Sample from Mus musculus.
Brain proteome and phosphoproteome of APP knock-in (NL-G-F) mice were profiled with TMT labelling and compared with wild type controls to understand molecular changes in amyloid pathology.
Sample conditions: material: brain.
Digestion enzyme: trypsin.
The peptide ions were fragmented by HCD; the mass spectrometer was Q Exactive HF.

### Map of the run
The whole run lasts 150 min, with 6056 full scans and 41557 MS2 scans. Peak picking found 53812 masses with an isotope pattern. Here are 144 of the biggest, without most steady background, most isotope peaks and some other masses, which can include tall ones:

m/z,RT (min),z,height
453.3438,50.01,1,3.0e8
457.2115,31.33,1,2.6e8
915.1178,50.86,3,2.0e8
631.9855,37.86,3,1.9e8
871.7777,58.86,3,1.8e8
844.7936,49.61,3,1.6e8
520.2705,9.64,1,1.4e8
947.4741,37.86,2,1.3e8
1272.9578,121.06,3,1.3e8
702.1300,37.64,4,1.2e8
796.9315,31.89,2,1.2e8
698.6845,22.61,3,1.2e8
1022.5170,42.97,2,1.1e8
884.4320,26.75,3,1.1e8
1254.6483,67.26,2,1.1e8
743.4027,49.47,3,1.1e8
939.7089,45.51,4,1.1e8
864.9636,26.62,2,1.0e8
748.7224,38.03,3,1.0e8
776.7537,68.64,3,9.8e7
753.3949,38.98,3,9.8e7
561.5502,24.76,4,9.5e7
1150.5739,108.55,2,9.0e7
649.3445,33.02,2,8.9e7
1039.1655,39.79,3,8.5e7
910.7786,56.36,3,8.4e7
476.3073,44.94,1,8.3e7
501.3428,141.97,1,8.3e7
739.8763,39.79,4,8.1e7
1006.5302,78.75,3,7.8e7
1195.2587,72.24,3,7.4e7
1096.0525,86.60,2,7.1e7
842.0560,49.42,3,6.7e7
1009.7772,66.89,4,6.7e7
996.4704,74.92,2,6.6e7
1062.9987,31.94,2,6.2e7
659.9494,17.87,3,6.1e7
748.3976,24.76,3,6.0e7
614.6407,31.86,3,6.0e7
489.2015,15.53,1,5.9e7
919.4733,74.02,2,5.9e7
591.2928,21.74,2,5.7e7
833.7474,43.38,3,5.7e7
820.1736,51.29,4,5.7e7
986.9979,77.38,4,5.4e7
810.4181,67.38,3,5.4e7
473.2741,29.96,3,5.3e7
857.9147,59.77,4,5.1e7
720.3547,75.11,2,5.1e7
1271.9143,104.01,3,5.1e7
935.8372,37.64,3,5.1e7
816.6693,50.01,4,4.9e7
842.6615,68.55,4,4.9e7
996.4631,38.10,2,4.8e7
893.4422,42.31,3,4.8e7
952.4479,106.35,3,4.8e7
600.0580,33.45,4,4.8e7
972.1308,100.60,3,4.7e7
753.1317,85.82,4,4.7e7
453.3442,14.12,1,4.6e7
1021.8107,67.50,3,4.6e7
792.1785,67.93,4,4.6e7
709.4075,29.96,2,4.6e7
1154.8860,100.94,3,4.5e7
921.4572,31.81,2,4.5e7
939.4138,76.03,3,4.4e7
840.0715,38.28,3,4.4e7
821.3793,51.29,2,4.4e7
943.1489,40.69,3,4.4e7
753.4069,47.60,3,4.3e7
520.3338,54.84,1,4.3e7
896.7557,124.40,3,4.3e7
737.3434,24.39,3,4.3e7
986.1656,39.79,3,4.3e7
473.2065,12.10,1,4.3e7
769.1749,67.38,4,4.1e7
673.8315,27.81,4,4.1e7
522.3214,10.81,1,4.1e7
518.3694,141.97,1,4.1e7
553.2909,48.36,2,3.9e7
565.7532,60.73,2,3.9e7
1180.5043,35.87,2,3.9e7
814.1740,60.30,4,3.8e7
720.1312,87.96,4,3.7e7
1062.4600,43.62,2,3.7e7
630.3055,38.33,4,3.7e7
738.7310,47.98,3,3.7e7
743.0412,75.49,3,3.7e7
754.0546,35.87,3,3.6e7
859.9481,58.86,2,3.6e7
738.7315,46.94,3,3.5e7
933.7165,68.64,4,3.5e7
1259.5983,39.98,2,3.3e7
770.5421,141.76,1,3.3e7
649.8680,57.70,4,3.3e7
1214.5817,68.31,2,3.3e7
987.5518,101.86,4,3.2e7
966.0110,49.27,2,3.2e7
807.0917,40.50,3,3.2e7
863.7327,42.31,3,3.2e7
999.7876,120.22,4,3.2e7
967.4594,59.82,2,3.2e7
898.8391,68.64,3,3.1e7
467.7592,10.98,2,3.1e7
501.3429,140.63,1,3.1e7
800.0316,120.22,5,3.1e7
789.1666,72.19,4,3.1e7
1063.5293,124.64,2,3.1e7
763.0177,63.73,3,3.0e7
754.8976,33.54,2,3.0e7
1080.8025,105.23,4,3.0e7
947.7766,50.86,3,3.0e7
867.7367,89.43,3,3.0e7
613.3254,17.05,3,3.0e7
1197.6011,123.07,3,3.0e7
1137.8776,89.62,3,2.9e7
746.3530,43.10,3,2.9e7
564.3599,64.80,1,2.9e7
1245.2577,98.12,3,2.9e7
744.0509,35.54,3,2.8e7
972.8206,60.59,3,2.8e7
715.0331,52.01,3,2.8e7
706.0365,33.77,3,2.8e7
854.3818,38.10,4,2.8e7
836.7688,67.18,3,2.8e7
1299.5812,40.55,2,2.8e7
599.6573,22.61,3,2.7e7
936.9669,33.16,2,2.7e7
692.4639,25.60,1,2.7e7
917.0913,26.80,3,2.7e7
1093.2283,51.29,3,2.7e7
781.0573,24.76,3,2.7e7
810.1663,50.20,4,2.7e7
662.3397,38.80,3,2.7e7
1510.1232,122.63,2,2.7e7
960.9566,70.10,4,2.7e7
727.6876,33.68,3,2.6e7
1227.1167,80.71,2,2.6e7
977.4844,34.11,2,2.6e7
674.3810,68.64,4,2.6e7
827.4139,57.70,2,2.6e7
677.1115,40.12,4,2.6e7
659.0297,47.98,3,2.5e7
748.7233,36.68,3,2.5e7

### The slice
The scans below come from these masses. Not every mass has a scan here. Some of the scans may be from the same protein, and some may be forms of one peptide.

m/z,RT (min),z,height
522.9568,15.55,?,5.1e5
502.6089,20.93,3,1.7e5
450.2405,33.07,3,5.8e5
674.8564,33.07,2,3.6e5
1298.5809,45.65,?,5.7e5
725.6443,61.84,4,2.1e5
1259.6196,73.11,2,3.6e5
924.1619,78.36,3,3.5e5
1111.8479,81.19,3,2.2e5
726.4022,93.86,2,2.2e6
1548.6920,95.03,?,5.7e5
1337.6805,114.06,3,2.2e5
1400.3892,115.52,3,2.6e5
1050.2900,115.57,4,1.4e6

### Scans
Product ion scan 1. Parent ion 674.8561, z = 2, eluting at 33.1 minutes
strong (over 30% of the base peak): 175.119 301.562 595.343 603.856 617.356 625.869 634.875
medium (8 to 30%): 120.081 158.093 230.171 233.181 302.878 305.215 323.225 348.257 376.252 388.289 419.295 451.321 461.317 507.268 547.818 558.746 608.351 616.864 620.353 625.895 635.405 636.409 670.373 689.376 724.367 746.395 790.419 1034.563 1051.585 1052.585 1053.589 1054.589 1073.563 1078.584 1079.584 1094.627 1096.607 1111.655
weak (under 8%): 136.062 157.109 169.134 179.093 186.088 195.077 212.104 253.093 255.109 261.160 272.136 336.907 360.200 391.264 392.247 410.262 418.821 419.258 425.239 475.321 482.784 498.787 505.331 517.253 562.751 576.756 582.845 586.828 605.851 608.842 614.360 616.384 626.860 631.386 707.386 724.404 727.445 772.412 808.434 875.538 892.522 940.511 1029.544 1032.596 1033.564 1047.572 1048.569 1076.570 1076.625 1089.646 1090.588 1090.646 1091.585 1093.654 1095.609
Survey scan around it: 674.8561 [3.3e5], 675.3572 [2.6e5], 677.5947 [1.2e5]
Putative peptide: [+304.2071]-RTS[+79.9663]LFANR
Probability: 80%
Also possible: [+304.2071]-RT[+79.9663]SLFANR - 20%
Same sequence; the site is what is uncertain.
Source protein: Arf-GAP with GTPase, ANK repeat and PH domain-containing protein 2 (Agap2, Q3UHD9)
Ion assignments (first sequence):
- 120.081: imm. F
- 157.109: y1-H2O
- 158.093: y1-NH3
- 175.119: y1
- 272.136: y2-NH3
- 305.215: tag ion
- 360.200: y3
- 461.317: b1
- 507.268: y4
- 620.353: y5
- 625.869: precursor-H3PO4^2+
- 631.386: b3-H3PO4
- 689.376: y6-H3PO4
- 790.419: y7-H3PO4
- 1076.625: b7-H3PO4

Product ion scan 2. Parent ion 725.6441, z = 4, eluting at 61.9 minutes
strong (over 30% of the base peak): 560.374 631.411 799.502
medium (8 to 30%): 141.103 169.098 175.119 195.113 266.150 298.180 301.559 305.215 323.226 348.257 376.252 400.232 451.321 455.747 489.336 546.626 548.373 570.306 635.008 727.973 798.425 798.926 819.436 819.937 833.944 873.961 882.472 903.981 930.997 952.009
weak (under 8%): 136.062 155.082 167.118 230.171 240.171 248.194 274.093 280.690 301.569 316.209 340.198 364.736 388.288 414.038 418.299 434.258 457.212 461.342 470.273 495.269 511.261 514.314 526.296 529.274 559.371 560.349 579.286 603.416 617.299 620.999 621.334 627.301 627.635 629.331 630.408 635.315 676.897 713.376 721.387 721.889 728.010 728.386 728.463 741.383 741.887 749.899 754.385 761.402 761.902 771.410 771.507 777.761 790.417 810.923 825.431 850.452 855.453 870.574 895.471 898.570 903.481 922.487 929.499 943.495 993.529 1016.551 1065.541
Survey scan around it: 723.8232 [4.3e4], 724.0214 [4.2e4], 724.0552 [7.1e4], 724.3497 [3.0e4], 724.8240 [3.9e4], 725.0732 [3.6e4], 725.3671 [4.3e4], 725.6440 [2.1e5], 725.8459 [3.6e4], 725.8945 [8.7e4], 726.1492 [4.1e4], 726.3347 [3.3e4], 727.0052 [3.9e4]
Putative peptide: [+304.2071]-ALAAPAVPPAPGPPGPRS[+79.9663]PQREPQR picked at isotope +1
Probability: 99%
Source protein: Serine/threonine-protein kinase PAK 4 (Pak4, Q8BTW9)
Ion assignments:
- 175.119: y1
- 266.150: int. PPA
- 305.215: tag ion
- 348.257: a1
- 376.252: b1
- 400.232: y3
- 455.747: y7^2+
- 461.342: a2
- 489.336: b2
- 511.261: y4-H2O
- 529.274: y4
- 560.374: b3
- 579.286: y15^3+
- 603.416: a4
- 617.299: y9^2+
- 631.411: b4
- 635.315: y17^3+
- 728.463: b5
- 771.507: a6
- 799.502: b6
- 819.436: y15-H3PO4^2+
- 819.937: y15-H3PO4^2+ iso1
- 870.574: a7
- 898.570: b7
- 903.481: y17-H3PO4^2+
- 903.981: y17-H3PO4^2+ iso1
- 952.009: y18-H3PO4^2+

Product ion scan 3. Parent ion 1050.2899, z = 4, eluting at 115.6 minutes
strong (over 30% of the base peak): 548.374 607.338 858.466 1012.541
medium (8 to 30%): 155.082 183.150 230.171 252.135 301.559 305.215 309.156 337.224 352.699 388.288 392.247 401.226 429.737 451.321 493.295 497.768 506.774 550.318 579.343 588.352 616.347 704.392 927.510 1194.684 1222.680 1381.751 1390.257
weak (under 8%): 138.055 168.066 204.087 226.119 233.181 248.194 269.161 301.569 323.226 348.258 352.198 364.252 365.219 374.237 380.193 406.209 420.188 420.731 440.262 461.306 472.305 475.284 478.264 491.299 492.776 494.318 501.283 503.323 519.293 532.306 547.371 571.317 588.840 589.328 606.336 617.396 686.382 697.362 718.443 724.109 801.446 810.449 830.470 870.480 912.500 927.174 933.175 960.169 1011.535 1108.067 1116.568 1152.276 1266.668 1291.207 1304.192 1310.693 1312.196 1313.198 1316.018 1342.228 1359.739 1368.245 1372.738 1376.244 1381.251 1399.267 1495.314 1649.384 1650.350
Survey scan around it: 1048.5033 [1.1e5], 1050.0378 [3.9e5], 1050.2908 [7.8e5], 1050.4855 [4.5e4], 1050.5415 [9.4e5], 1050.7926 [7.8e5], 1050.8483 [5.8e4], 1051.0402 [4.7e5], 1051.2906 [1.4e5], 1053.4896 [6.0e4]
Putative peptide: [+304.2071]-STGGPPGPGPLPGPQGLSSSSGS[+79.9663]RELLGAELRTS[+79.9663]PK[+304.2071] picked at isotope +1
Probability: 25%
Also possible: [+304.2071]-STGGPPGPGPLPGPQGLS[+79.9663]SSSGSRELLGAELRTS[+79.9663]PK[+304.2071] picked at isotope +1 - 15%; [+304.2071]-STGGPPGPGPLPGPQGLSS[+79.9663]SSGSRELLGAELRTS[+79.9663]PK[+304.2071] picked at isotope +1 - 15%; [+304.2071]-STGGPPGPGPLPGPQGLSSSS[+79.9663]GSRELLGAELRTS[+79.9663]PK[+304.2071] picked at isotope +1 - 15%
Same sequence; the site is what is uncertain.
Source protein: Arf-GAP with GTPase, ANK repeat and PH domain-containing protein 2 (Agap2, Q3UHD9), if the peptide is right
Ion assignments (first sequence):
- 155.082: int. GP
- 226.119: int. PQ
- 252.135: int. GPP
- 305.215: tag ion
- 309.156: int. GGPP
- 364.252: a1
- 365.219: int. PGPL
- 380.193: int. PGPQ
- 392.247: b1
- 406.209: int. PPGPG
- 451.321: y1
- 475.284: b2-H2O
- 493.295: b2
- 494.318: y6-H3PO4^2+
- 519.293: int. PGPGPL
- 532.306: b3-H2O
- 548.374: y2
- 550.318: b3
- 579.343: a4
- 589.328: b4-H2O
- 607.338: b4
- 617.396: y3-H3PO4
- 686.382: b5-H2O
- 697.362: y3-H2O
- 704.392: b5
- 718.443: y4-H3PO4
- 801.446: b6
- 830.470: a7
- 858.466: b7
- 927.510: y13^2+
- 1012.541: b9
- 1194.684: a11
- 1222.680: b11

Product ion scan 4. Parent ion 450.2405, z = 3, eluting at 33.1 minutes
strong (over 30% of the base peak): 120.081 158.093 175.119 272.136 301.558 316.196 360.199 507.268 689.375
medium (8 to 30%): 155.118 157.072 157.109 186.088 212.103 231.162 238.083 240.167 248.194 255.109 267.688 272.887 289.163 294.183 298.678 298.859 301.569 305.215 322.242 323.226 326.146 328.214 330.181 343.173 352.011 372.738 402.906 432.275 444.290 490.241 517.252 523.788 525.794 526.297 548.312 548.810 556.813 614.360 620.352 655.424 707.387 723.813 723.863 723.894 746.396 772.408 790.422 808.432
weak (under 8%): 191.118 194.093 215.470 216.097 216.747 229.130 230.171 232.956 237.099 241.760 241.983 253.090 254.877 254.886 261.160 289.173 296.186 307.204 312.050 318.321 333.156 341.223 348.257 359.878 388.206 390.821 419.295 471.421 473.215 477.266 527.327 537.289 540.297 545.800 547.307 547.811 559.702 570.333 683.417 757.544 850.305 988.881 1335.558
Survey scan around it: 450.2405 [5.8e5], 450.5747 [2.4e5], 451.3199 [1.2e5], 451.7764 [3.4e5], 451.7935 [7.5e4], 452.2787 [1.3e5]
Putative peptide: [+304.2071]-RT[+79.9663]SLFANR
Probability: 50%
Also possible: [+304.2071]-RTS[+79.9663]LFANR - 50%
Same sequence; the site is what is uncertain.
Source protein: Arf-GAP with GTPase, ANK repeat and PH domain-containing protein 2 (Agap2, Q3UHD9)
Ion assignments (first sequence):
- 120.081: imm. F
- 157.109: y1-H2O
- 158.093: y1-NH3
- 175.119: y1
- 231.162: b1^2+
- 272.136: y2-NH3
- 289.163: y2
- 305.215: tag ion
- 316.196: b3-H3PO4^2+
- 333.156: int. FAN
- 343.173: y3-NH3
- 360.199: y3
- 372.738: b4-H3PO4^2+
- 490.241: y4-NH3
- 507.268: y4
- 620.352: y5
- 689.375: y6-H2O
- 707.387: y6
- 790.422: y7-H3PO4

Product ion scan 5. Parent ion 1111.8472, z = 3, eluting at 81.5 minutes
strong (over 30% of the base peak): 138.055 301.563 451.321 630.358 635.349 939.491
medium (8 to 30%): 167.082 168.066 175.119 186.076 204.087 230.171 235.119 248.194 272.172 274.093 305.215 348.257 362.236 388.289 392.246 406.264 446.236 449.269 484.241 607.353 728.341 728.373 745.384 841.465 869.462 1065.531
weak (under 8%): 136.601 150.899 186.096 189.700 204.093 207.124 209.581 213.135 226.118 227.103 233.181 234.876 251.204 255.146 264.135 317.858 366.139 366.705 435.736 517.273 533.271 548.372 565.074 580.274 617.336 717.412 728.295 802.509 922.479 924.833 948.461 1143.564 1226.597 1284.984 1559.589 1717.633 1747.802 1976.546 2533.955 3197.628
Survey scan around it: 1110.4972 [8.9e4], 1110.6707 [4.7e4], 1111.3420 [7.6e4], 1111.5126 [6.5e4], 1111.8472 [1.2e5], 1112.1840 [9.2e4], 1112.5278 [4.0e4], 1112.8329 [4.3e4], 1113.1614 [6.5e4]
Putative peptide: [+304.2071]-GSWPHPTGLDGGSGETQEAGS[+79.9663]PPDLASSPR picked at isotope +2
Probability: 85%
Source protein: Transmembrane protein 200C (Tmem200c, J3QK46)
Ion assignments:
- 175.119: y1
- 255.146: y2-NH3
- 272.172: y2
- 305.215: tag ion
- 362.236: b1
- 446.236: y4
- 449.269: b2
- 484.241: int. PTGLD
- 517.273: y5
- 533.271: y11-H3PO4^2+
- 607.353: a3
- 617.336: b3-H2O
- 630.358: y6
- 635.349: b3
- 745.384: y7
- 841.465: a5
- 869.462: b5
- 939.491: y9
- 1065.531: y11-H3PO4

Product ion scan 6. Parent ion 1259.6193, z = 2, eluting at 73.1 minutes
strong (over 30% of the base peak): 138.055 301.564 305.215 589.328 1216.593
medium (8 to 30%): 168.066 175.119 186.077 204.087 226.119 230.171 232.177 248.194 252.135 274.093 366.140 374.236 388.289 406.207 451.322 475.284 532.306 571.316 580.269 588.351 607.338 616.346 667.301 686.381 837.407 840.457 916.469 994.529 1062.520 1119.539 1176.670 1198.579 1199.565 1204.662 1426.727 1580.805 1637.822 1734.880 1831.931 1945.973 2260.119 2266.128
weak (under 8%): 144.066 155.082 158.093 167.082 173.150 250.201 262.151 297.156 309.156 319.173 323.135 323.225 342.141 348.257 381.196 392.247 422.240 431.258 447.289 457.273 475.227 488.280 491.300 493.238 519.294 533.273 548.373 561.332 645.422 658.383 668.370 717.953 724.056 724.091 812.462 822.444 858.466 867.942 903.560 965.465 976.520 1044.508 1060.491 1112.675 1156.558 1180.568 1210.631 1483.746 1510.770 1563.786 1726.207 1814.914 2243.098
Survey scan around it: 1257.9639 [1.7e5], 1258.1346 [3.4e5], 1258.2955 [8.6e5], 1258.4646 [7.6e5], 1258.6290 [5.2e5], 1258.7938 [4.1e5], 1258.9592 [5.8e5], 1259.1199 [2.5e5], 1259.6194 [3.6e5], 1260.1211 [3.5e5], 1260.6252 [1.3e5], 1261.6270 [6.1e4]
Putative peptide: [+304.2071]-ST[+79.9663]GGPPGPGPLPGPQGLSSSSGSR
Probability: 75%
Also possible: [+304.2071]-S[+79.9663]TGGPPGPGPLPGPQGLSSSSGSR - 25%
Same sequence; the site is what is uncertain.
Source protein: Arf-GAP with GTPase, ANK repeat and PH domain-containing protein 2 (Agap2, Q3UHD9)
Ion assignments (first sequence):
- 155.082: int. GP
- 158.093: y1-NH3
- 175.119: y1
- 226.119: int. PQ
- 252.135: int. GPP
- 262.151: y2
- 305.215: tag ion
- 309.156: int. GGPP
- 319.173: y3
- 392.247: b1
- 406.207: y4
- 475.227: y5-H2O
- 475.284: b2-H3PO4
- 493.238: y5
- 519.294: int. PGPGPL
- 532.306: b3-H3PO4
- 580.269: y6
- 589.328: b4-H3PO4
- 667.301: y7
- 686.381: b5-H3PO4
- 837.407: y9
- 840.457: b7-H3PO4
- 867.942: y19^2+
- 916.469: y20^2+
- 965.465: y10
- 994.529: b9-H3PO4
- 1044.508: y11-H2O
- 1062.520: y11
- 1119.539: y12
- 1198.579: y13-H2O
- 1199.565: y13-NH3
- 1204.662: b11-H3PO4
- 1210.631: precursor-H3PO4^2+
- 1216.593: y13
- 1426.727: y15
- 1483.746: y16
- 1563.786: y17-NH3
- 1580.805: y17
- 1637.822: y18
- 1734.880: y19
- 1814.914: y20-NH3
- 1831.931: y20
- 1945.973: y22

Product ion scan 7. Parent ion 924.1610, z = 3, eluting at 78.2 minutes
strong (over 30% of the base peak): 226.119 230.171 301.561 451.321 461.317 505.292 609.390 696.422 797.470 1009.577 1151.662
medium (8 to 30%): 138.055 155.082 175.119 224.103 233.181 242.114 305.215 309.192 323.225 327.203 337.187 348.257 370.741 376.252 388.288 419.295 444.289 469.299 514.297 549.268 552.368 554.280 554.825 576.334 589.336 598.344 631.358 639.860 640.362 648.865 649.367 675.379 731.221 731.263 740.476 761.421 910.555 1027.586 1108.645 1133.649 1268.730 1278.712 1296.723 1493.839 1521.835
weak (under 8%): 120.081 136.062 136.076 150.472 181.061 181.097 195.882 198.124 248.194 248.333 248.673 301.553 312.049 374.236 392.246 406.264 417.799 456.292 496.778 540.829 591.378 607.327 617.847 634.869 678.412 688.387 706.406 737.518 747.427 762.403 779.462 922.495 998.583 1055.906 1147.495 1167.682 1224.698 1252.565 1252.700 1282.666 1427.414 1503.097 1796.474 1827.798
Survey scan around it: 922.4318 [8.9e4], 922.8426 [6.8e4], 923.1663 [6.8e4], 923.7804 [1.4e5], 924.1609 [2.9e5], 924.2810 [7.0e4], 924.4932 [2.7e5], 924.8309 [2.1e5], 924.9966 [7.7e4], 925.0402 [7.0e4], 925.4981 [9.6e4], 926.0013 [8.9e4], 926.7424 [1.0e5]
Putative peptide: [+304.2071]-RPLS[+79.9663]GPDVSTPQPGSLTSGTK[+304.2071]
Probability: 99%
Source protein: Serine/threonine-protein kinase PAK 4 (Pak4, Q8BTW9)
Ion assignments:
- 155.082: int. GP
- 198.124: int. PQ-CO
- 224.103: int. PGS-H2O
- 226.119: int. PQ
- 242.114: int. PGS
- 305.215: tag ion
- 370.741: b4-H3PO4^2+
- 451.321: y1
- 461.317: b1
- 505.292: b7-H3PO4^2+
- 552.368: y2
- 554.280: b7^2+
- 554.825: b8-H3PO4^2+
- 576.334: y9^2+
- 591.378: y3-H2O
- 598.344: b9-H3PO4^2+
- 609.390: y3
- 631.358: y10-H2O^2+
- 640.362: y10^2+
- 648.865: b10-H3PO4^2+
- 649.367: b10-H3PO4^2+ iso1
- 678.412: y4-H2O
- 696.422: y4
- 740.476: b4-H3PO4
- 761.421: b12-H3PO4^2+
- 779.462: y5-H2O
- 797.470: y5
- 910.555: y6
- 1009.577: b7-H3PO4
- 1108.645: b8-H3PO4
- 1133.649: y9-H2O
- 1151.662: y9
- 1296.723: b10-H3PO4
- 1521.835: b12-H3PO4

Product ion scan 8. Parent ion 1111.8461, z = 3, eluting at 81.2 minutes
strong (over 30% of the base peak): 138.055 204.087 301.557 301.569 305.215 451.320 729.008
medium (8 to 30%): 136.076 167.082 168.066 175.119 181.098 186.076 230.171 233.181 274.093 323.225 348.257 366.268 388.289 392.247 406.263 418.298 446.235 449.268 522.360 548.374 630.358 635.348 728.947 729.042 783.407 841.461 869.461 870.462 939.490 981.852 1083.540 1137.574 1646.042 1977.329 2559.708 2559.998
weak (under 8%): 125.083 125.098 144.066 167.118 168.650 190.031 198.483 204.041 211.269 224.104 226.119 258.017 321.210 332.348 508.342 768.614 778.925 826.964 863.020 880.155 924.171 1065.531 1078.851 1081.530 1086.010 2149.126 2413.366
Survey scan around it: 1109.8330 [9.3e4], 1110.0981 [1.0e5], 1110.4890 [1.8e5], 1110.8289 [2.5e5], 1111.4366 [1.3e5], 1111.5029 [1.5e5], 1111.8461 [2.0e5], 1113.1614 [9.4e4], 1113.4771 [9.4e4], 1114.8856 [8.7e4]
Putative peptide: [+304.2071]-GSWPHPT[+79.9663]GLDGGSGETQEAGSPPDLASSPR picked at isotope +2
Probability: 35%
Also possible: [+304.2071]-GSWPHPTGLDGGSGETQEAGS[+79.9663]PPDLASSPR picked at isotope +2 - 25%; [+304.2071]-GSWPHPTGLDGGS[+79.9663]GETQEAGSPPDLASSPR picked at isotope +2 - 15%; [+304.2071]-GSWPHPTGLDGGSGET[+79.9663]QEAGSPPDLASSPR picked at isotope +2 - 10%
Same sequence; the site is what is uncertain.
Source protein: Transmembrane protein 200C (Tmem200c, J3QK46)
Ion assignments (first sequence):
- 175.119: y1
- 305.215: tag ion
- 446.235: y4
- 449.268: b2
- 630.358: y6
- 635.348: b3
- 841.461: a5
- 869.461: b5
- 870.462: b5 iso1
- 939.490: y9
- 1065.531: y11-H2O
- 1083.540: y11

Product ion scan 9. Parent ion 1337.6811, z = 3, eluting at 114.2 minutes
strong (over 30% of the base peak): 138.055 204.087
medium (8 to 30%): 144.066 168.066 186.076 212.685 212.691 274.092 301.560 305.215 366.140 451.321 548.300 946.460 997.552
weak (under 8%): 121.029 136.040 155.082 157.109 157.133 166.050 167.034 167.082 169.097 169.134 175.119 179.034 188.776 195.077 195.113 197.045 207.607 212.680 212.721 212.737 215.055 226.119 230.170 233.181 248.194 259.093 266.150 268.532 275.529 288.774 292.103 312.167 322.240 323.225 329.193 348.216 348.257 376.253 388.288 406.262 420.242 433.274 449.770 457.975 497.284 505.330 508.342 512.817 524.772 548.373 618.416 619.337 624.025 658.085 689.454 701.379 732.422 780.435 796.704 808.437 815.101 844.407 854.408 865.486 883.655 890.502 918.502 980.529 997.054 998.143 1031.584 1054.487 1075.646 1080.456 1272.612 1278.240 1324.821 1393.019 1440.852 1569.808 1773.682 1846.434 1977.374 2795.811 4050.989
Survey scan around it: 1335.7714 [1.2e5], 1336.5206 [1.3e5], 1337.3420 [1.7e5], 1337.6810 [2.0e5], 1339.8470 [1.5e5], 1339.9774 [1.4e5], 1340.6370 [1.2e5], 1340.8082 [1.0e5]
Putative peptide: [+304.2071]-QDALWIS[+79.9663]TSSAGTGGAEPPALSPAPASPARPVSPAPGR picked at isotope +2
Probability: 35%
Also possible: [+304.2071]-QDALWISTS[+79.9663]SAGTGGAEPPALSPAPASPARPVSPAPGR picked at isotope +2 - 15%; [+304.2071]-QDALWIST[+79.9663]SSAGTGGAEPPALSPAPASPARPVSPAPGR picked at isotope +2 - 15%; [+304.2071]-QDALWISTSS[+79.9663]AGTGGAEPPALSPAPASPARPVSPAPGR picked at isotope +2 - 10%
Same sequence; the site is what is uncertain.
Source protein: Arf-GAP with GTPase, ANK repeat and PH domain-containing protein 2 (Agap2, Q3UHD9), if the peptide is right
Ion assignments (first sequence):
- 157.109: y1-H2O
- 175.119: y1
- 305.215: tag ion
- 312.167: y3-NH3
- 329.193: y3
- 433.274: b1
- 497.284: y5
- 548.300: b2
- 619.337: b3
- 732.422: b4
- 780.435: y8
- 890.502: a5
- 918.502: b5
- 997.054: y21^2+
- 997.552: y21^2+ iso1
- 1031.584: b6

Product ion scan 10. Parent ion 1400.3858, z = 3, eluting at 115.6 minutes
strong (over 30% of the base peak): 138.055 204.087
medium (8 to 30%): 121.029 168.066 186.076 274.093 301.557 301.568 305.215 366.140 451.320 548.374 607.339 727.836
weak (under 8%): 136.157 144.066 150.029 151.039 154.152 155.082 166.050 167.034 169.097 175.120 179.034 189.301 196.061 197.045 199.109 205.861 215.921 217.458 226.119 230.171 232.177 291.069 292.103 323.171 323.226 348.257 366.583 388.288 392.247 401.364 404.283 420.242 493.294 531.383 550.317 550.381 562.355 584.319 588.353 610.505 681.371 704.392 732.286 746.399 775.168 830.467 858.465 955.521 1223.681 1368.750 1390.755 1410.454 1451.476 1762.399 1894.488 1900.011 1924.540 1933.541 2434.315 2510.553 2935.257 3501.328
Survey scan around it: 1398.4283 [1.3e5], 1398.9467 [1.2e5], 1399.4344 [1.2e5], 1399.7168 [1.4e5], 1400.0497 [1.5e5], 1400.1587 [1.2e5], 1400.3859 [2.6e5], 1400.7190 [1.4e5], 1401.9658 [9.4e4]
Putative peptide: [+304.2071]-STGGPPGPGPLPGPQGLSSSSGS[+79.9663]RELLGAELRTS[+79.9663]PK[+304.2071] picked at isotope +2
Probability: 15%
Also possible: [+304.2071]-STGGPPGPGPLPGPQGLS[+79.9663]SSSGSRELLGAELRTS[+79.9663]PK[+304.2071] picked at isotope +2 - 10%; [+304.2071]-STGGPPGPGPLPGPQGLSS[+79.9663]SSGSRELLGAELRTS[+79.9663]PK[+304.2071] picked at isotope +2 - 10%; [+304.2071]-STGGPPGPGPLPGPQGLSSSSGSRELLGAELRT[+79.9663]S[+79.9663]PK[+304.2071] picked at isotope +2 - 10%
Same sequence; the site is what is uncertain.
Source protein: Arf-GAP with GTPase, ANK repeat and PH domain-containing protein 2 (Agap2, Q3UHD9), if the peptide is right
Ion assignments (first sequence):
- 305.215: tag ion
- 392.247: b1
- 451.320: y1
- 493.294: b2
- 548.374: y2
- 550.317: b3
- 607.339: b4
- 704.392: b5
- 830.467: a7
- 858.465: b7
- 955.521: b8

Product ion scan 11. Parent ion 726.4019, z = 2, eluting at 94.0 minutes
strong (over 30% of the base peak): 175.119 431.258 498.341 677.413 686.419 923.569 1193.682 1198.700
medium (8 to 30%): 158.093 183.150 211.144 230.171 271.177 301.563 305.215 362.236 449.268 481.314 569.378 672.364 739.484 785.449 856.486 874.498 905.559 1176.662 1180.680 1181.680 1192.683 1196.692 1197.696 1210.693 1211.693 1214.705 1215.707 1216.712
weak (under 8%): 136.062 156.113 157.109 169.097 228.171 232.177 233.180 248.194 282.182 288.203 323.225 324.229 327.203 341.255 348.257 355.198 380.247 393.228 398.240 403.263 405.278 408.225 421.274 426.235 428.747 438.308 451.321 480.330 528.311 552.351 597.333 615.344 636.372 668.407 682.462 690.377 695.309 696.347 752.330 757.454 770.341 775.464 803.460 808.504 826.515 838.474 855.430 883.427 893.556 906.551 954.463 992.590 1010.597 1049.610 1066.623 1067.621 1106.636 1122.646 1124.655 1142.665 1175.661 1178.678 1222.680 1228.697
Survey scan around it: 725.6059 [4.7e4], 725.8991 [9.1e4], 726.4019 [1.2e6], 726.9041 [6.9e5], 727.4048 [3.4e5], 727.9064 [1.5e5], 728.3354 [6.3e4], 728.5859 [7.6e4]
Putative peptide: [+304.2071]-GS[+79.9663]PSGLAPILR
Probability: 99%
Source protein: Anion exchange protein 3 (Slc4a3, P16283)
Ion assignments:
- 157.109: y1-H2O
- 158.093: y1-NH3
- 169.097: int. AP
- 175.119: y1
- 183.150: int. PI-CO
- 211.144: int. PI
- 271.177: y2-NH3
- 282.182: int. LAP
- 288.203: y2
- 305.215: tag ion
- 324.229: int. PIL
- 355.198: int. PSGL
- 362.236: b1
- 426.235: int. PSGLA
- 431.258: b2-H3PO4
- 480.330: y4-H2O
- 481.314: y4-NH3
- 498.341: y4
- 528.311: b3-H3PO4
- 552.351: y5-NH3
- 569.378: y5
- 615.344: b4-H3PO4
- 672.364: b5-H3PO4
- 677.413: precursor-H3PO4^2+
- 682.462: y6
- 695.309: b4-H2O
- 739.484: y7
- 752.330: b5-H2O
- 770.341: b5
- 785.449: b6-H3PO4
- 808.504: y8-H2O
- 826.515: y8
- 855.430: a6
- 856.486: b7-H3PO4
- 883.427: b6
- 905.559: y9-H2O
- 923.569: y9
- 954.463: b7
- 992.590: y10-H3PO4
- 1066.623: b9-H3PO4
- 1067.621: b9-H3PO4 iso1

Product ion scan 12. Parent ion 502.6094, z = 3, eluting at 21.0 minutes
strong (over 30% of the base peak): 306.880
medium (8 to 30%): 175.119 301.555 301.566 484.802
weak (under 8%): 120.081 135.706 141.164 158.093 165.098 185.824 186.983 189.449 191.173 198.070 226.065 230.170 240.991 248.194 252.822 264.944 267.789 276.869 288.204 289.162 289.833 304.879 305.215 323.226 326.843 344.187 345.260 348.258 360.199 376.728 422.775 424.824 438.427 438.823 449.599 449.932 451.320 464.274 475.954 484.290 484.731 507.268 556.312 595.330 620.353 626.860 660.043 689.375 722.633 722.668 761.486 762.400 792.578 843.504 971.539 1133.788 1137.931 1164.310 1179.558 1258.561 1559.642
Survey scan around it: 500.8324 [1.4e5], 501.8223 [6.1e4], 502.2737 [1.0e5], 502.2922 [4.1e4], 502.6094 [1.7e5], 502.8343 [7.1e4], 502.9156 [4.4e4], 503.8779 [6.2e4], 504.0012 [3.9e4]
Putative peptide: [+304.2071]-RRTS[+79.9663]LFANR picked at isotope +1
Probability: 65%
Also possible: [+304.2071]-RRT[+79.9663]SLFANR picked at isotope +1 - 15%
Same sequence; the site is what is uncertain.
Source protein: Arf-GAP with GTPase, ANK repeat and PH domain-containing protein 2 (Agap2, Q3UHD9)
Ion assignments (first sequence):
- 120.081: imm. F
- 158.093: y1-NH3
- 175.119: y1
- 289.162: y2
- 305.215: tag ion
- 360.199: y3
- 507.268: y4
- 620.353: y5
- 689.375: y6-H3PO4

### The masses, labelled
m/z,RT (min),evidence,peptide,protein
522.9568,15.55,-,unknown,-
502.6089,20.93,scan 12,[+304.2071]-RRTS[+79.9663]LFANR picked at isotope +1 (site uncertain),Agap2
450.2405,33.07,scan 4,[+304.2071]-RT[+79.9663]SLFANR (site uncertain),Agap2
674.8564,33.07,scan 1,[+304.2071]-RTS[+79.9663]LFANR (site uncertain),Agap2
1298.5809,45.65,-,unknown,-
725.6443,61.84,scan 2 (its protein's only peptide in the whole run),[+304.2071]-ALAAPAVPPAPGPPGPRS[+79.9663]PQREPQR picked at isotope +1,Pak4 (rests on one peptide)
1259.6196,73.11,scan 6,[+304.2071]-ST[+79.9663]GGPPGPGPLPGPQGLSSSSGSR (site uncertain),Agap2
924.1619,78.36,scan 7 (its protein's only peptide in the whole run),[+304.2071]-RPLS[+79.9663]GPDVSTPQPGSLTSGTK[+304.2071],Pak4 (rests on one peptide)
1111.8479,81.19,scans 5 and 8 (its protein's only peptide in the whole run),[+304.2071]-GSWPHPTGLDGGSGETQEAGS[+79.9663]PPDLASSPR picked at isotope +2,Tmem200c (rests on one peptide)
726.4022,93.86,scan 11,[+304.2071]-GS[+79.9663]PSGLAPILR,Slc4a3
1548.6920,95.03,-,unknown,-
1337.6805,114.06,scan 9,[+304.2071]-QDALWIS[+79.9663]TSSAGTGGAEPPALSPAPASPARPVSPAPGR picked at isotope +2 (only a guess),"Agap2, if the peptide is right"
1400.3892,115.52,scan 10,[+304.2071]-STGGPPGPGPLPGPQGLSSSSGS[+79.9663]RELLGAELRTS[+79.9663]PK[+304.2071] picked at isotope +2 (only a guess),"Agap2, if the peptide is right"
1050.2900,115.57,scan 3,[+304.2071]-STGGPPGPGPLPGPQGLSSSSGS[+79.9663]RELLGAELRTS[+79.9663]PK[+304.2071] picked at isotope +1 (only a guess),"Agap2, if the peptide is right"

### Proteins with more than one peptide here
- Scans 1, 4, 6 and 12: 3 peptides of Arf-GAP with GTPase, ANK repeat and PH domain-containing protein 2 (Agap2, Q3UHD9). These scans cover residues 349-372 and 639-647 of its 1186 residues. Scans 3, 9 and 10 may belong here too.
- Scans 2 and 7: 2 peptides of Serine/threonine-protein kinase PAK 4 (Pak4, Q8BTW9). These scans cover residues 178-198 and 276-300 of its 593 residues.